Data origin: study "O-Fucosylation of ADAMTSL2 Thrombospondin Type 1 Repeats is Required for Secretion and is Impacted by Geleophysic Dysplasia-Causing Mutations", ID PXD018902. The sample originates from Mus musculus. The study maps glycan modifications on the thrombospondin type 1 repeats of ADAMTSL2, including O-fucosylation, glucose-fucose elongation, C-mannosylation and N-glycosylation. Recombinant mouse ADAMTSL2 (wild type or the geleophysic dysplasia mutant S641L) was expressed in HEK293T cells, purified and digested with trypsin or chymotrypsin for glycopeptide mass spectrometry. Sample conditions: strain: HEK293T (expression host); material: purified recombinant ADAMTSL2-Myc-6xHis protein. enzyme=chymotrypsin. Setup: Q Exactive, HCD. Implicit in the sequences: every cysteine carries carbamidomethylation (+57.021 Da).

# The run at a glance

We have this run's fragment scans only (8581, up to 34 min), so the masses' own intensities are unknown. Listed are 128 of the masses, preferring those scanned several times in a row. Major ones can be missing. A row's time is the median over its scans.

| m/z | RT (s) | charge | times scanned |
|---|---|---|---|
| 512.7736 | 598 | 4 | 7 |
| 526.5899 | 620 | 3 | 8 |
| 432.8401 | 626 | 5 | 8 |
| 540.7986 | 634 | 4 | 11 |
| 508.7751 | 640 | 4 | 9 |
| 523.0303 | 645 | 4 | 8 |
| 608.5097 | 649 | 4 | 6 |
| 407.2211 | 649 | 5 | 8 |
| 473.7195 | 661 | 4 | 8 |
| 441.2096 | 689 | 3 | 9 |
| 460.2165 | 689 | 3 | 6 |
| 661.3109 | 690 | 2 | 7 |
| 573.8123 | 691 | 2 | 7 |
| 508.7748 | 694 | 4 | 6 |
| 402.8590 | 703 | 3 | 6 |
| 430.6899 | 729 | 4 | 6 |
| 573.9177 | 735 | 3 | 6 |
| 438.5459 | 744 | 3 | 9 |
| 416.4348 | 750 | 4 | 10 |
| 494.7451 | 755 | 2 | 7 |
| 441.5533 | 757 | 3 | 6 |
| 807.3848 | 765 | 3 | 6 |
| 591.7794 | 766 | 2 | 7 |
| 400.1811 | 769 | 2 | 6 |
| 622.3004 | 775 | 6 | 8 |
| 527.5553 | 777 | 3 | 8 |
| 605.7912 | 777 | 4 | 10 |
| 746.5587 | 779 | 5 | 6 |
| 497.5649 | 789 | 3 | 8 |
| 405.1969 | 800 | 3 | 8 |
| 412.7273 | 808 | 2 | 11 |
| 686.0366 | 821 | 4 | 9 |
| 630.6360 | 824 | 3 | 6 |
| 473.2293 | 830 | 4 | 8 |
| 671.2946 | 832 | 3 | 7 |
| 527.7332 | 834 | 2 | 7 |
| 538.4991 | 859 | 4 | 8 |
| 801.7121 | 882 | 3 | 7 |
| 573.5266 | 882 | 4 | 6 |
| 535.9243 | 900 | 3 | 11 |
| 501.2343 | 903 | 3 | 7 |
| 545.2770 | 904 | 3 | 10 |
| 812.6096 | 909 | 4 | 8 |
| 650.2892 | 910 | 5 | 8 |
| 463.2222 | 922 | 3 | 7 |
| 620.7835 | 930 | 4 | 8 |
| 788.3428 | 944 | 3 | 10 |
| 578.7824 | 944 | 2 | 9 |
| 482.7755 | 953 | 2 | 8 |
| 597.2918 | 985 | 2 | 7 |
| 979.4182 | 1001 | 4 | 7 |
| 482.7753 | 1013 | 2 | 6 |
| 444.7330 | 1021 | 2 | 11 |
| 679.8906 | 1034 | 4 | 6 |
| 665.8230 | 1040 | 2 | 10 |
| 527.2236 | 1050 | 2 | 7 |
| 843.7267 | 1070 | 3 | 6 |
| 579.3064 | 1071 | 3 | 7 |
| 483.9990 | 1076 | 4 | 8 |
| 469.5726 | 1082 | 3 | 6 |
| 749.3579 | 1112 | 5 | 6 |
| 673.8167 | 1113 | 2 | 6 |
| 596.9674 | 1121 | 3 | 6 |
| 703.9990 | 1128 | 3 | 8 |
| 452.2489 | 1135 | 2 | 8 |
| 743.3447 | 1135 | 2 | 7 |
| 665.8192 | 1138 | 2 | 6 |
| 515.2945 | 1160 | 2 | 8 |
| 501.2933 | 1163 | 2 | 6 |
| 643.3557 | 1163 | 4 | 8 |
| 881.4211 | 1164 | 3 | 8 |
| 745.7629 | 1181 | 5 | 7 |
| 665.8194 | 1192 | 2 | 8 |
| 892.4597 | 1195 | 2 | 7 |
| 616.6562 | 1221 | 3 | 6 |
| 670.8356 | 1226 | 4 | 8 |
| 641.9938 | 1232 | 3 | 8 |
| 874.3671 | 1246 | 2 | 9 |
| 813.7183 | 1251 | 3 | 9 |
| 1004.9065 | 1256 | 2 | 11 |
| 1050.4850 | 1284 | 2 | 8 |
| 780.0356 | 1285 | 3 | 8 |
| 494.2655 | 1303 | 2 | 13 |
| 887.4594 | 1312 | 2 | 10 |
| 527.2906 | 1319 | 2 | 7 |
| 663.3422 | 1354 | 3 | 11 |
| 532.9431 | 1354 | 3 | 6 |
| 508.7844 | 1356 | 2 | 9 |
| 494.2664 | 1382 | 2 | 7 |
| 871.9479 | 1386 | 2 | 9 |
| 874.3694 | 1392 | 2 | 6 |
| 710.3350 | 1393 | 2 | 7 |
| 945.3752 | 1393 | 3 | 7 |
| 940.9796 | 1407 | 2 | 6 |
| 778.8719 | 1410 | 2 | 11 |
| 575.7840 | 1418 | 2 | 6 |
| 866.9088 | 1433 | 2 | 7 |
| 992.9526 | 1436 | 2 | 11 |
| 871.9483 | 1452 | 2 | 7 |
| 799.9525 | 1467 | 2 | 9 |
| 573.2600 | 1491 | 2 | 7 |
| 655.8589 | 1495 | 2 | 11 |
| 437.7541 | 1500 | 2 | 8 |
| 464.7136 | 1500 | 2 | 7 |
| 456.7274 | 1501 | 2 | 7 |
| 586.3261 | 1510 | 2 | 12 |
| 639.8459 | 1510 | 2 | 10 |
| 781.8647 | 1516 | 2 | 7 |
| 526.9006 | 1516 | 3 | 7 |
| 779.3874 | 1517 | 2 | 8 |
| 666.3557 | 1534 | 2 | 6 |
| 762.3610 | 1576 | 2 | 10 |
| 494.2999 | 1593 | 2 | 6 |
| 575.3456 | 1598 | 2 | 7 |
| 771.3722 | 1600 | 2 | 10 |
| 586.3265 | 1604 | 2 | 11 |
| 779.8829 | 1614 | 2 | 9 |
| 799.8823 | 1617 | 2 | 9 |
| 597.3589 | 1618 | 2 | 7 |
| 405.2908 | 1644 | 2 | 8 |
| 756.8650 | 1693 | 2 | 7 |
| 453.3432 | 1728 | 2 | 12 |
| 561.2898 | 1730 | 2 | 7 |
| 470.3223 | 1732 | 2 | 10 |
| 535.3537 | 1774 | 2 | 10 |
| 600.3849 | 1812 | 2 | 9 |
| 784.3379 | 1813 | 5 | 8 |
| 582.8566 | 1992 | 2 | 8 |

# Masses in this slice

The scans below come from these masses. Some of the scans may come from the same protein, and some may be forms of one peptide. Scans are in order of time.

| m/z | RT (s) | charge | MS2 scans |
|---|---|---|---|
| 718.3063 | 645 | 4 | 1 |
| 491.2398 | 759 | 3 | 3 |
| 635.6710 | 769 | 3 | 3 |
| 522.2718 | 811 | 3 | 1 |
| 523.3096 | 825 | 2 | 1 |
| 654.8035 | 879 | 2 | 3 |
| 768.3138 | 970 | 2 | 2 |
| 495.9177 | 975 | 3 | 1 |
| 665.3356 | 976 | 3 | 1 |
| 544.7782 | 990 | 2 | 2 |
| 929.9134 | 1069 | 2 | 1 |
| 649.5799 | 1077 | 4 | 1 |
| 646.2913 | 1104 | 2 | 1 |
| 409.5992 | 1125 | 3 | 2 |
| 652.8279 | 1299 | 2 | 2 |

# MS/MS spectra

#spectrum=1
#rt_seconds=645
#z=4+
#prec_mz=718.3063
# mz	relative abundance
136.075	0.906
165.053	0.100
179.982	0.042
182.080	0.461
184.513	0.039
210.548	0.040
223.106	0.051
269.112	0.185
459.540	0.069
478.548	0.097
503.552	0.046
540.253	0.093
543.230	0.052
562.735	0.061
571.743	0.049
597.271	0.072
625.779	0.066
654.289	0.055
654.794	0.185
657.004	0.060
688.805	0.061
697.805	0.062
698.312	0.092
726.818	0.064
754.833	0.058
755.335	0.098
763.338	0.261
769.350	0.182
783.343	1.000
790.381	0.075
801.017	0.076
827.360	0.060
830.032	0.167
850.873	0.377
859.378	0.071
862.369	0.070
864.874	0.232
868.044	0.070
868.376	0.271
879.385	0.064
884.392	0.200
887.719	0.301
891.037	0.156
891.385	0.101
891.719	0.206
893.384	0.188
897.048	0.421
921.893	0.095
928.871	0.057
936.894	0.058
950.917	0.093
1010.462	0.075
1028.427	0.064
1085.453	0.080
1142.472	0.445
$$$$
Best candidate: GRGSRGGSGGSYGGGGSGGGYGGGSGSRGGSGGSY
ID confidence: good, 90%
Peak assignments: 136.08 -> Y immonium, 182.08 -> y1, 269.11 -> y2, 503.55 -> b19^3+, 540.25 -> b12^2+, 543.23 -> y13^2+, 562.74 -> y14-H2O^2+, 571.74 -> y14^2+, 597.27 -> b14^2+, 625.78 -> b15^2+, 654.29 -> b16^2+, 688.81 -> b17-H2O^2+, 697.81 -> b17^2+, 698.31 -> b17^2+ isotope, 754.83 -> b19^2+, 755.34 -> b19^2+ isotope, 783.34 -> b20^2+, 801.02 -> b30^3+, 827.36 -> y9, 830.03 -> b31^3+, 864.87 -> b21^2+, 868.04 -> b33^3+, 884.39 -> y10, 893.38 -> b22^2+, 897.05 -> b34^3+, 921.89 -> b23^2+, 1028.43 -> y12, 1085.45 -> y13, 1142.47 -> y14

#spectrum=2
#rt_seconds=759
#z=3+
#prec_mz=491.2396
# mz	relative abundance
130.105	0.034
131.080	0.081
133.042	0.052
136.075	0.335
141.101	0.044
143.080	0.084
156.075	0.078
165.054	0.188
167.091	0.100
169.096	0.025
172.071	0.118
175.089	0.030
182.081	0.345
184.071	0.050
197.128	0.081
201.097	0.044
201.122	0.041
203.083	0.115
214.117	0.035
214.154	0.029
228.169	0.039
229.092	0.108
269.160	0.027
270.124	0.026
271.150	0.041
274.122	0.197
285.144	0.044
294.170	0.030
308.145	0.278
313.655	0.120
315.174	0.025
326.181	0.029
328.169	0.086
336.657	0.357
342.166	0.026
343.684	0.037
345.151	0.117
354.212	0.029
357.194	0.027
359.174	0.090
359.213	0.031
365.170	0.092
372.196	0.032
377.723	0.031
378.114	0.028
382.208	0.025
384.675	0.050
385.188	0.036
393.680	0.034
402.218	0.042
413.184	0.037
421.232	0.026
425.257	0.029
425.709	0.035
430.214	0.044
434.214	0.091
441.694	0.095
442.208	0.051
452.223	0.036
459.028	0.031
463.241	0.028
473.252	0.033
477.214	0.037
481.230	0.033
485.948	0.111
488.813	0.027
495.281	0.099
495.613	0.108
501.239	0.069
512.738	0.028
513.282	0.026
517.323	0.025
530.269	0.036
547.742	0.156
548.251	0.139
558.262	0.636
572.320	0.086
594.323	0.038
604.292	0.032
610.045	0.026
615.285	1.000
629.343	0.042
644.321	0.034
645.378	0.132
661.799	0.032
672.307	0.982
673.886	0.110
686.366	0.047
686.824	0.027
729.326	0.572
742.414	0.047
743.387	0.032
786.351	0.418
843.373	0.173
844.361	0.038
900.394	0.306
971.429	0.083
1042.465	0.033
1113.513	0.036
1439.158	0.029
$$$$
Best candidate: VKMAAAGGGGGGGRYY
ID confidence: firm, 99%
Peak assignments: 136.08 -> Y immonium, 143.08 -> internal AA, 172.07 -> internal GGG, 175.09 -> internal MA-CO, 182.08 -> y1, 203.08 -> internal MA, 214.12 -> internal AAA, 228.17 -> b2, 229.09 -> internal GGGG, 271.15 -> internal GGR, 274.12 -> internal MAA, 308.15 -> y5^2+, 315.17 -> b7^2+, 336.66 -> y6^2+, 343.68 -> b8^2+, 359.21 -> b3, 365.17 -> y7^2+, 372.20 -> b9^2+, 393.68 -> y8^2+, 402.22 -> internal KMAA, 434.21 -> internal GGRY, 501.24 -> y3, 558.26 -> y4, 572.32 -> b6, 615.29 -> y5, 629.34 -> b7, 672.31 -> y6, 686.37 -> b8, 686.82 -> y15^2+, 729.33 -> y7, 743.39 -> b9, 786.35 -> y8, 843.37 -> y9, 900.39 -> y10, 971.43 -> y11, 1042.47 -> y12, 1113.51 -> y13

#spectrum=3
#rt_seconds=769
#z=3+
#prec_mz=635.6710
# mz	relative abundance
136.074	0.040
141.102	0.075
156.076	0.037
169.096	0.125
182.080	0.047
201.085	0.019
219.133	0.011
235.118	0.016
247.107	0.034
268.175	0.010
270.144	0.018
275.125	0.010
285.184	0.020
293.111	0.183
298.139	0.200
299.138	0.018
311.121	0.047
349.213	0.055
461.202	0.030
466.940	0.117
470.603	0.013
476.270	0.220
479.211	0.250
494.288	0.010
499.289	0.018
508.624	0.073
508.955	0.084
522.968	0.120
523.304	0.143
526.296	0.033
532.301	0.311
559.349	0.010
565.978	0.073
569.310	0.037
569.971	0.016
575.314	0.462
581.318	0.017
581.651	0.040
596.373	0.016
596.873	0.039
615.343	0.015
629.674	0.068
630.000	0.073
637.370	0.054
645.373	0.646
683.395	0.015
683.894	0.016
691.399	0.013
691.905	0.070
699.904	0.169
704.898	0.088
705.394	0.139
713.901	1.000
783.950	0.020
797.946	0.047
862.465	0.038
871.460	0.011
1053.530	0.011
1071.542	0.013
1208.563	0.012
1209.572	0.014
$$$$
Best candidate: KRQRQPPLLGDHPAEY
ID confidence: good, 90%
Peak assignments: 136.07 -> Y immonium, 141.10 -> internal PA-CO, 169.10 -> internal PA, 182.08 -> y1, 201.09 -> internal AE, 235.12 -> internal HP, 268.18 -> b2-NH3, 285.18 -> b4^2+, 293.11 -> y2-H2O, 298.14 -> internal PAE, 311.12 -> y2, 349.21 -> b5^2+, 461.20 -> y4-H2O, 479.21 -> y4, 494.29 -> b8-NH3^2+, 559.35 -> b9^2+, 629.67 -> parent-H2O^3+, 630.00 -> parent-NH3^3+, 645.37 -> b11^2+, 704.90 -> b12-H2O^2+, 705.39 -> b12-NH3^2+, 713.90 -> b12^2+, 797.95 -> b14^2+, 862.47 -> b15^2+

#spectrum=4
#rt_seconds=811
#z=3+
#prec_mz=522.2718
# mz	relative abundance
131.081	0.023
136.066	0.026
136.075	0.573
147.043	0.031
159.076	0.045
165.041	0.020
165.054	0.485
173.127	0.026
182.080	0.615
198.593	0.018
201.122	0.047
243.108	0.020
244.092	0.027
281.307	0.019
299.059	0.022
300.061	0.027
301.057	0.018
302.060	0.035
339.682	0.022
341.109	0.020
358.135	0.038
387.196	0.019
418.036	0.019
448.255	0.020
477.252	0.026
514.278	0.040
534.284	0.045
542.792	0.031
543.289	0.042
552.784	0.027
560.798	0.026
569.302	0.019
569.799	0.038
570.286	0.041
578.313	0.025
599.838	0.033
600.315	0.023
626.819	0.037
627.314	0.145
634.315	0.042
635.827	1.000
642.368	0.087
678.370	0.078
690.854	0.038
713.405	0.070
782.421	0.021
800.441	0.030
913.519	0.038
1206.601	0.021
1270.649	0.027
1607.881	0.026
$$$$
Best candidate: SAQRAKASLNGADIY
ID confidence: firm, 99%
Peak assignments: 131.08 -> a2, 136.08 -> Y immonium, 159.08 -> b2, 173.13 -> internal SL-CO, 182.08 -> y1, 201.12 -> internal SL, 243.11 -> internal NGA, 244.09 -> internal GAD, 358.14 -> internal NGAD, 448.26 -> b9-H2O^2+, 514.28 -> b5, 534.28 -> b11-NH3^2+, 542.79 -> b11^2+, 543.29 -> b11^2+ isotope, 552.78 -> y11-H2O^2+, 569.30 -> b12-H2O^2+, 569.80 -> b12-NH3^2+, 578.31 -> b12^2+, 626.82 -> b13-H2O^2+, 627.31 -> b13-NH3^2+, 635.83 -> b13^2+, 642.37 -> b6, 713.41 -> b7, 782.42 -> b8-H2O, 800.44 -> b8, 913.52 -> b9, 1270.65 -> b13

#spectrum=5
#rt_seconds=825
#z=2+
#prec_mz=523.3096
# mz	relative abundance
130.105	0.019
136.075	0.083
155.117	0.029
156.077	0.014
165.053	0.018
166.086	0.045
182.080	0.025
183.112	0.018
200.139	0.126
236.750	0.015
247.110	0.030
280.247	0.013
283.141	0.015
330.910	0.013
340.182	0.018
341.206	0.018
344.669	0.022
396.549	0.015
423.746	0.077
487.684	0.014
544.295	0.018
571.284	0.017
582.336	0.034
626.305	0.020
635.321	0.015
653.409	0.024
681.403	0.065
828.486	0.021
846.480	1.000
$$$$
Best candidate: AKPTRLNVF
ID confidence: fair, 65%
Close rivals: none of these, speculative, 35%
Peak assignments: 166.09 -> y1, 183.11 -> b2-NH3, 200.14 -> b2, 423.75 -> y7^2+, 582.34 -> internal PTRLN, 681.40 -> internal PTRLNV, 828.49 -> y7-H2O, 846.48 -> y7

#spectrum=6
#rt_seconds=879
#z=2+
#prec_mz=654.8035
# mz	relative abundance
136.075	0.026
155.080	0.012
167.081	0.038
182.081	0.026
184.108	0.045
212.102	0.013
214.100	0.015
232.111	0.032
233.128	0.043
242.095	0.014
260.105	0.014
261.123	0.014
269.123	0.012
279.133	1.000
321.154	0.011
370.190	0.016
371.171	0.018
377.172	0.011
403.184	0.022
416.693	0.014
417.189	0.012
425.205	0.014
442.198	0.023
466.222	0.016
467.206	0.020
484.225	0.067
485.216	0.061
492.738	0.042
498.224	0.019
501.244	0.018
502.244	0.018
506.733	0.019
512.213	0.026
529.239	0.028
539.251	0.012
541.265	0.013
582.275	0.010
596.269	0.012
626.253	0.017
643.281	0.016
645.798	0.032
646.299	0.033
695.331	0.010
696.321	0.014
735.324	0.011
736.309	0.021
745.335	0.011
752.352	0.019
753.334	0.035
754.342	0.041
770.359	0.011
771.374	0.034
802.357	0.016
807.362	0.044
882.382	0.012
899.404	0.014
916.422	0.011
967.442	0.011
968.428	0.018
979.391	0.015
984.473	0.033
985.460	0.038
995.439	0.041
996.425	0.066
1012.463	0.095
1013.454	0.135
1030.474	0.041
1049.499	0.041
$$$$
Best candidate: QMKNPNGPYPY
ID confidence: firm, 99%
Peak assignments: 136.08 -> Y immonium, 155.08 -> internal GP, 182.08 -> y1, 184.11 -> internal NP-CO, 212.10 -> internal NP, 232.11 -> a2, 242.10 -> b2-H2O, 260.11 -> b2, 261.12 -> y2-H2O, 269.12 -> internal PNG, 279.13 -> y2, 370.19 -> b3-H2O, 371.17 -> b3-NH3, 377.17 -> b7-NH3^2+, 425.21 -> b8-H2O^2+, 442.20 -> y3, 485.22 -> b4-NH3, 502.24 -> b4, 506.73 -> b9-H2O^2+, 529.24 -> internal PNGPY, 539.25 -> y4, 596.27 -> y5, 645.80 -> parent-H2O^2+, 646.30 -> parent-H2O^2+ isotope, 695.33 -> b6-H2O, 752.35 -> b7-H2O, 753.33 -> b7-NH3, 770.36 -> b7, 807.36 -> y7, 1012.46 -> b9-H2O, 1013.45 -> b9-NH3, 1030.47 -> b9, 1049.50 -> y9

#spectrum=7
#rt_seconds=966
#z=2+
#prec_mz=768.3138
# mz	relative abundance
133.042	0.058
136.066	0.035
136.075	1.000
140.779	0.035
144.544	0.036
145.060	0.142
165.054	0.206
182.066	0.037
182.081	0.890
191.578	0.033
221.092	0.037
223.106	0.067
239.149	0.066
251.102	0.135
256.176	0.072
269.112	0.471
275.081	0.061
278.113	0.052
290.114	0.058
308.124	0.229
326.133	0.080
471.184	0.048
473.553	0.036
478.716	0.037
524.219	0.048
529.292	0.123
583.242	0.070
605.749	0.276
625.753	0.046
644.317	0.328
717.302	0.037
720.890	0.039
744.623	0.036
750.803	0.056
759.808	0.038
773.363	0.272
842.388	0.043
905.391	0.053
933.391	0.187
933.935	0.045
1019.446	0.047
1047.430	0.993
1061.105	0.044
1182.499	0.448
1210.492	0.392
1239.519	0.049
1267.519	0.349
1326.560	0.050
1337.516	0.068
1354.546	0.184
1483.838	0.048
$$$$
Best candidate: VRICDECNYGSY
ID confidence: firm, 99%
Peak assignments: 133.04 -> C(cam) immonium, 136.08 -> Y immonium, 145.06 -> internal GS, 182.08 -> y1, 221.09 -> internal YG, 239.15 -> b2-NH3, 251.10 -> y2-H2O, 256.18 -> b2, 269.11 -> y2, 275.08 -> internal CN, 278.11 -> internal NY, 308.12 -> y3-H2O, 326.13 -> y3, 471.18 -> y4-H2O, 524.22 -> b8^2+, 529.29 -> b4, 605.75 -> b9^2+, 625.75 -> b10-NH3^2+, 644.32 -> b5, 759.81 -> parent-NH3^2+, 773.36 -> b6, 905.39 -> a7, 933.39 -> b7, 1047.43 -> b8, 1182.50 -> a9, 1210.49 -> b9, 1239.52 -> a10, 1267.52 -> b10, 1326.56 -> a11, 1337.52 -> b11-NH3, 1354.55 -> b11

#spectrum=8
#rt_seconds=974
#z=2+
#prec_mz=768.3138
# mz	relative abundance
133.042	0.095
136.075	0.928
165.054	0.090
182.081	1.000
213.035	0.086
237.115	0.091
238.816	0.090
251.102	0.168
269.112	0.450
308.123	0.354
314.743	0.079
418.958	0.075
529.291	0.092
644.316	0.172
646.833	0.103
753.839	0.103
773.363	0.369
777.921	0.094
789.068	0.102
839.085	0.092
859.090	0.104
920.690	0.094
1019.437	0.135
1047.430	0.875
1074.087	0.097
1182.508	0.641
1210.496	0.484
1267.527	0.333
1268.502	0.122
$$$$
The same precursor as scan 7 and at about the same time. Shared peaks include scan 7's b4, b5, b6, b8, b9, b10, y1 and y2.
Best candidate: VRICDECNYGSY
ID confidence: firm, 99%
Peak assignments: 133.04 -> C(cam) immonium, 136.08 -> Y immonium, 182.08 -> y1, 251.10 -> y2-H2O, 269.11 -> y2, 308.12 -> y3-H2O, 529.29 -> b4, 644.32 -> b5, 773.36 -> b6, 1019.44 -> a8, 1047.43 -> b8, 1182.51 -> a9, 1210.50 -> b9, 1267.53 -> b10

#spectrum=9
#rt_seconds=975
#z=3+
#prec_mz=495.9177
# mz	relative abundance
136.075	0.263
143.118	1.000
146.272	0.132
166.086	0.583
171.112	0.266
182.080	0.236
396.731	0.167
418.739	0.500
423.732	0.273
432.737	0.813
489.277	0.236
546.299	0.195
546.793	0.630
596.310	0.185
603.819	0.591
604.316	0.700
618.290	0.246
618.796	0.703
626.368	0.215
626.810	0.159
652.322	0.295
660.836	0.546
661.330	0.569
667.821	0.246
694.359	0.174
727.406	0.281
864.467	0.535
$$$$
Best candidate: AVDRAITHLNN(+0.98)NF
ID confidence: tentative, 55%
Close rivals: AVDRAITHLN(+0.98)NNF, speculative, 35%; AVDRAITHLNNN(+0.98)F, speculative, 5%
Too few site-determining ions to place the modification firmly.
Peak assignments, taking the likeliest candidate: 143.12 -> a2, 166.09 -> y1, 171.11 -> b2, 423.73 -> b8-H2O^2+, 432.74 -> b8^2+, 489.28 -> b9^2+, 546.30 -> b10^2+, 603.82 -> b11^2+, 604.32 -> b11^2+ isotope, 626.37 -> b6, 652.32 -> b12-NH3^2+, 660.84 -> b12^2+, 727.41 -> b7, 864.47 -> b8

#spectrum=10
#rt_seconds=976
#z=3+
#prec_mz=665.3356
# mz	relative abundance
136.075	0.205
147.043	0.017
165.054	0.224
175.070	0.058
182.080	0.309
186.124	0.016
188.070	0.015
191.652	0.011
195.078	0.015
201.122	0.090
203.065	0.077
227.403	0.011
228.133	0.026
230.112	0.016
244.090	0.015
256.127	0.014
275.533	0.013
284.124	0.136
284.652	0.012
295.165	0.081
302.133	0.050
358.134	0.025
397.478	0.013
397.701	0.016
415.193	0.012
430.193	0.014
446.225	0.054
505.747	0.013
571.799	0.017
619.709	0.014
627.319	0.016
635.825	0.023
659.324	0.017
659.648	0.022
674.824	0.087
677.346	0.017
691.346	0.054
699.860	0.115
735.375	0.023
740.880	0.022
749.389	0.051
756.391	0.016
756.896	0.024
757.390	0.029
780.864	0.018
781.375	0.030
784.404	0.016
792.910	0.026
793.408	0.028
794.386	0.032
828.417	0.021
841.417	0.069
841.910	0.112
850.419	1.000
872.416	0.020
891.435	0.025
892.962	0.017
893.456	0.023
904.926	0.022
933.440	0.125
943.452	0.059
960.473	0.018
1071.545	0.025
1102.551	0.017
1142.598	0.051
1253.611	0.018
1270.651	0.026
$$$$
Compared with scan 4, this peptide measures about 429.19 Da heavier. Recurring here: that scan's y1. Shifted by that mass, divided by the ion's charge: scan 4's b5 to 943.45 (b9 here), b6 to 1071.55 (b10 here), b7 to 1142.60 (b11 here), b11^2+ to 757.39 (b15^2+ here), b12^2+ to 792.91 (b16^2+ here).
Best candidate: DSVQSAQRAKASLNGADIY
ID confidence: firm, 99%
Peak assignments: 136.08 -> Y immonium, 175.07 -> a2, 182.08 -> y1, 201.12 -> internal SL, 203.07 -> b2, 228.13 -> internal VQ, 244.09 -> internal GAD, 284.12 -> b3-H2O, 295.17 -> y2, 302.13 -> b3, 358.13 -> internal NGAD, 415.19 -> internal QSAQ, 430.19 -> b4, 571.80 -> b11^2+, 659.32 -> parent-H2O^3+, 659.65 -> parent-NH3^3+, 757.39 -> b15^2+, 784.40 -> b16-NH3^2+, 792.91 -> b16^2+, 793.41 -> b16^2+ isotope, 841.42 -> b17-H2O^2+, 841.91 -> b17-NH3^2+, 850.42 -> b17^2+, 872.42 -> b8, 943.45 -> b9, 1071.55 -> b10, 1142.60 -> b11

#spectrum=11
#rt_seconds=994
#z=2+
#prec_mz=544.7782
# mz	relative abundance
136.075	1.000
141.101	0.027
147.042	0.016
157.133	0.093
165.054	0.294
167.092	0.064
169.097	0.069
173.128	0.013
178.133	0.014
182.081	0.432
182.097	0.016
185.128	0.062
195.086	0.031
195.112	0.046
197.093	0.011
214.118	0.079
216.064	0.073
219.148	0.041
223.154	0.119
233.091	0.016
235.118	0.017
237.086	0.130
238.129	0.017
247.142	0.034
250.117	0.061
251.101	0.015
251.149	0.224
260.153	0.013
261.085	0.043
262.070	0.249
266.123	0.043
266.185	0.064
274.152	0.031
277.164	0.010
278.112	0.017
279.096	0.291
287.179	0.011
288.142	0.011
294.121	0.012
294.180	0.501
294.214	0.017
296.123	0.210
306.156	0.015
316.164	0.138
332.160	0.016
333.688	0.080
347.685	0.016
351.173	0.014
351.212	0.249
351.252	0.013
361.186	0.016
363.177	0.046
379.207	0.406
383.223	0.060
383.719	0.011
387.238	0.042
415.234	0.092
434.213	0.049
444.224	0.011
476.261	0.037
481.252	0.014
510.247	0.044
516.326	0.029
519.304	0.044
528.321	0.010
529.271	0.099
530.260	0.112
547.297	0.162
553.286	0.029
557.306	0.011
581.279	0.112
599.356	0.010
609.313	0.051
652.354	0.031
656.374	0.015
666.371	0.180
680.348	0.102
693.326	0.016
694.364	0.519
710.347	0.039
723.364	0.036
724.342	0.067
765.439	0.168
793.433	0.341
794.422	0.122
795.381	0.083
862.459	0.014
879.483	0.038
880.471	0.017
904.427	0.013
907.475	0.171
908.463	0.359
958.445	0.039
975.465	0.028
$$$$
Best candidate: IAGHPAFVNY
ID confidence: firm, 99%
Peak assignments: 136.08 -> Y immonium, 141.10 -> internal PA-CO, 157.13 -> a2, 167.09 -> internal GH-CO, 169.10 -> internal PA, 182.08 -> y1, 185.13 -> b2, 195.09 -> internal GH, 214.12 -> internal VN, 219.15 -> internal FV-CO, 235.12 -> internal HP, 247.14 -> internal FV, 266.12 -> internal AGH, 274.15 -> b6^2+, 278.11 -> y2-H2O, 279.10 -> y2-NH3, 296.12 -> y2, 306.16 -> internal HPA, 316.16 -> internal PAF, 347.69 -> b7^2+, 351.21 -> a4, 361.19 -> internal FVN, 363.18 -> internal AGHP, 379.21 -> b4, 415.23 -> internal PAFV, 476.26 -> b5, 519.30 -> a6, 529.27 -> internal PAFVN, 547.30 -> b6, 666.37 -> a7, 693.33 -> y6-NH3, 694.36 -> b7, 710.35 -> y6, 765.44 -> a8, 793.43 -> b8, 879.48 -> a9, 904.43 -> y8, 907.48 -> b9, 958.45 -> y9-NH3, 975.47 -> y9

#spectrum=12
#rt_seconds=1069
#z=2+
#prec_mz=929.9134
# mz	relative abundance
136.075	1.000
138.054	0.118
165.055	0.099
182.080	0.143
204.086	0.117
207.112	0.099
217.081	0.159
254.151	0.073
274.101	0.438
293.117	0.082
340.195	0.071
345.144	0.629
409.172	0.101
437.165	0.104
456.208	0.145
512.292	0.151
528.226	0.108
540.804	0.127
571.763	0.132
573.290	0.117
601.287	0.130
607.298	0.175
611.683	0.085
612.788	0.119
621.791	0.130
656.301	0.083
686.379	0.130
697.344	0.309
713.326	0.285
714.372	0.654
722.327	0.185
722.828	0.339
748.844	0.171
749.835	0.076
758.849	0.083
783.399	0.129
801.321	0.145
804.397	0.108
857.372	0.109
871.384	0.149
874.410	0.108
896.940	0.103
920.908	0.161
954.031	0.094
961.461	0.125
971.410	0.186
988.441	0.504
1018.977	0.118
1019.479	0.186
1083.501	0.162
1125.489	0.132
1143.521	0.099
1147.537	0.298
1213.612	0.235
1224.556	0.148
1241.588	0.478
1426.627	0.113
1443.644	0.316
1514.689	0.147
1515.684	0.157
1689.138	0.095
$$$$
Best candidate: QGRCVICGGPGVSDAYY
ID confidence: firm, 99%
Peak assignments: 136.08 -> Y immonium, 182.08 -> y1, 254.15 -> internal PGV, 274.10 -> internal SDA, 345.14 -> y2, 437.17 -> internal SDAY, 456.21 -> internal PGVSD, 571.76 -> b11^2+, 573.29 -> a5, 601.29 -> b5, 612.79 -> b12-NH3^2+, 656.30 -> b13-NH3^2+, 686.38 -> a6, 697.34 -> b6-NH3, 713.33 -> b14-H2O^2+, 714.37 -> b6, 722.33 -> b14^2+, 748.84 -> b15-H2O^2+, 857.37 -> b7-NH3, 871.38 -> y8, 874.41 -> b7, 920.91 -> parent-H2O^2+, 971.41 -> b9-NH3, 988.44 -> b9, 1125.49 -> b11-NH3, 1224.56 -> b12-NH3, 1241.59 -> b12, 1426.63 -> b14-NH3, 1443.64 -> b14, 1514.69 -> b15, 1515.68 -> b15 isotope

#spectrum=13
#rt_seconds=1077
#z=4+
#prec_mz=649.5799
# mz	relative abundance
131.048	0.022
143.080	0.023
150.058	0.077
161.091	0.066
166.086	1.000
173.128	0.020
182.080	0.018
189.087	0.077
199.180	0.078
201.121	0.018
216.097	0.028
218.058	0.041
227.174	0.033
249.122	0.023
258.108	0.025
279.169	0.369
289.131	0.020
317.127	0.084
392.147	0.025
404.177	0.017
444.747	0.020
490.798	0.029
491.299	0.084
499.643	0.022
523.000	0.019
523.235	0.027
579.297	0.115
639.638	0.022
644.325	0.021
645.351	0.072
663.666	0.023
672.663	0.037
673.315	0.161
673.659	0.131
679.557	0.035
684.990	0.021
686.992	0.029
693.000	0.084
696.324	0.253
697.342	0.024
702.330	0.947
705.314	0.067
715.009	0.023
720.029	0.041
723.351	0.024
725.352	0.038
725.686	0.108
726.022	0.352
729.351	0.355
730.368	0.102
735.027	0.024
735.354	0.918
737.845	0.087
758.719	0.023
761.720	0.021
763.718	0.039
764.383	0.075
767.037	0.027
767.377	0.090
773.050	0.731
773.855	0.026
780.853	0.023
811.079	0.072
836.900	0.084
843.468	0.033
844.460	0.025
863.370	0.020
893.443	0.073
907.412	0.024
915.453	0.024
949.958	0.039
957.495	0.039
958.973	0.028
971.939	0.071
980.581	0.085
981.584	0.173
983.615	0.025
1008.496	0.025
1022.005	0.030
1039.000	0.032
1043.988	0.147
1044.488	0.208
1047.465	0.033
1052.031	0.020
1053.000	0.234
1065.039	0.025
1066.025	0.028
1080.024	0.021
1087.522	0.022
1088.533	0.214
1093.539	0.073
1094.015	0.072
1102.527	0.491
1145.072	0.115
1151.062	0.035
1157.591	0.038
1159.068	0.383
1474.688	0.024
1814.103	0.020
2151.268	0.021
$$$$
Best candidate: STSQKISRPGDSDDSRSVNSVLLF
ID confidence: good, 90%
Peak assignments: 161.09 -> a2, 166.09 -> y1, 173.13 -> internal IS-CO, 189.09 -> b2, 199.18 -> internal LL-CO, 201.12 -> internal IS, 216.10 -> internal SQ, 227.17 -> internal LL, 258.11 -> b3-H2O, 279.17 -> y2, 404.18 -> b4, 444.75 -> b8^2+, 579.30 -> b11^2+, 645.35 -> b6, 673.32 -> b19^3+, 702.33 -> b20^3+, 735.35 -> b21^3+, 737.85 -> b14^2+, 773.05 -> b22^3+, 1043.99 -> b20-H2O^2+, 1044.49 -> b20-NH3^2+, 1053.00 -> b20^2+, 1094.02 -> b21-NH3^2+, 1102.53 -> b21^2+, 1157.59 -> b11, 1159.07 -> b22^2+

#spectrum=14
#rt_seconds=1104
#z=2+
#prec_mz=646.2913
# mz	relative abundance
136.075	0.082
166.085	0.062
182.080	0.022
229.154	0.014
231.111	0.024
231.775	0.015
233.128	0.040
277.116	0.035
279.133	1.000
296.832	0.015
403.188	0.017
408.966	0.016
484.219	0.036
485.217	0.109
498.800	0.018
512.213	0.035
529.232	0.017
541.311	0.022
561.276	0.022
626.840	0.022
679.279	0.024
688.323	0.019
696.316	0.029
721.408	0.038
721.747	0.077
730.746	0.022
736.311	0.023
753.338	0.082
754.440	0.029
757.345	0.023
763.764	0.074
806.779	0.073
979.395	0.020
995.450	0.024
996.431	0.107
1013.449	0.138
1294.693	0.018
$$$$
Compared with scan 6, the neutral mass is about 17.02 Da lighter. Shared peaks include scan 6's y1 and y2. Shifted by that mass: scan 6's b4 to 485.22, b7 to 753.34, b9 to 1013.45.
Best candidate: (-17.03)-QMKNPNGPYPY
ID confidence: firm, 99%
Peak assignments: 136.08 -> Y immonium, 182.08 -> y1, 279.13 -> y2, 485.22 -> b4, 679.28 -> b6-NH3, 696.32 -> b6, 736.31 -> b7-NH3, 753.34 -> b7, 995.45 -> b9-H2O, 996.43 -> b9-NH3, 1013.45 -> b9

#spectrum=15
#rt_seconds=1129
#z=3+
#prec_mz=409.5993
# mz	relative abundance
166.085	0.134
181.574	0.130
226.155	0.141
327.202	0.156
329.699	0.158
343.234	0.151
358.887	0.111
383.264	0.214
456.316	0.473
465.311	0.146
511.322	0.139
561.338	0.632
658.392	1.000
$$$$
Best candidate: TKILIPPKGLF
ID confidence: firm, 99%
Peak assignments: 166.09 -> y1, 226.16 -> internal PK, 329.70 -> y6^2+, 343.23 -> b3, 456.32 -> b4, 561.34 -> y5, 658.39 -> y6

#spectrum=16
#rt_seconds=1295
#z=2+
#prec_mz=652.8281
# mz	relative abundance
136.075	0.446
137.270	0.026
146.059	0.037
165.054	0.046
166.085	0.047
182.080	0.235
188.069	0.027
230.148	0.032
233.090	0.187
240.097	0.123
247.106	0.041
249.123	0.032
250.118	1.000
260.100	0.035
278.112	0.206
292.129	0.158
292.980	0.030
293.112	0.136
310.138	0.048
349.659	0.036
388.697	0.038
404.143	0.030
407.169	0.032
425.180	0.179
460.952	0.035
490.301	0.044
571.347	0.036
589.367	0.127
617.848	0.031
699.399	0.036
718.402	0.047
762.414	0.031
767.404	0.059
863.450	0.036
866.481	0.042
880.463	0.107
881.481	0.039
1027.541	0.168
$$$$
Best candidate: NYFTKLVEQY
ID confidence: firm, 99%
Peak assignments: 136.08 -> Y immonium, 182.08 -> y1, 230.15 -> internal TK, 249.12 -> internal FT, 250.12 -> a2, 260.10 -> b2-H2O, 278.11 -> b2, 292.13 -> y2-H2O, 293.11 -> y2-NH3, 310.14 -> y2, 407.17 -> b3-H2O, 425.18 -> b3, 490.30 -> internal FTKL, 767.40 -> b6, 863.45 -> y7-NH3, 866.48 -> b7, 1027.54 -> y8

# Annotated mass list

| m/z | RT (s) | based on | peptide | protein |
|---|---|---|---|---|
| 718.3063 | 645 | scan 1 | GRGSRGGSGGSYGGGGSGGGYGGGSGSRGGSGGSY | - |
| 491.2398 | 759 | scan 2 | VKMAAAGGGGGGGRYY | Hnrnpl |
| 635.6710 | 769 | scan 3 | KRQRQPPLLGDHPAEY | Hnrnpl |
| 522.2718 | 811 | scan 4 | SAQRAKASLNGADIY | Hnrnpl |
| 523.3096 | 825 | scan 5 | AKPTRLNVF (uncertain) | Hnrnpl, if the peptide is right |
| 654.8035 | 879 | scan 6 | QMKNPNGPYPY | Hnrnpl |
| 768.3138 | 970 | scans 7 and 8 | VRICDECNYGSY | Phf5a |
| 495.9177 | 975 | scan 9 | AVDRAITHLNN(+0.98)NF (site uncertain) | Hnrnpl |
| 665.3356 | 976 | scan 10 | DSVQSAQRAKASLNGADIY | Hnrnpl |
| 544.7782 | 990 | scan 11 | IAGHPAFVNY | Hnrnpl |
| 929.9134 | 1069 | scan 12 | QGRCVICGGPGVSDAYY | Phf5a |
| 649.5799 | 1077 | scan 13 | STSQKISRPGDSDDSRSVNSVLLF | Hnrnpl |
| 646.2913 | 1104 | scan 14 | (-17.03)-QMKNPNGPYPY | Hnrnpl |
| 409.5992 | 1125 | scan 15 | TKILIPPKGLF | Sf3a1 |
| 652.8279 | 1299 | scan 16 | NYFTKLVEQY | Sf3a1 |

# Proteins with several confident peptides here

- Scans 2, 3, 4, 6, 9, 10, 11, 13 and 14: 8 peptides of Heterogeneous nuclear ribonucleoprotein L (Hnrnpl, Q8R081). These scans cover residues 33-48, 161-194, 236-254, 299-314, 428-440 and 563-573 of its 586 residues. Scan 5 may belong here too.
- Scans 7, 8 and 12: 2 peptides of PHD finger-like domain-containing protein 5A (Phf5a, P83870). These scans cover residues 43-71 of its 110 residues.
- Scans 15 and 16: 2 peptides of Splicing factor 3A subunit 1 (Sf3a1, Q8K4Z5). These scans cover residues 206-226 of its 791 residues.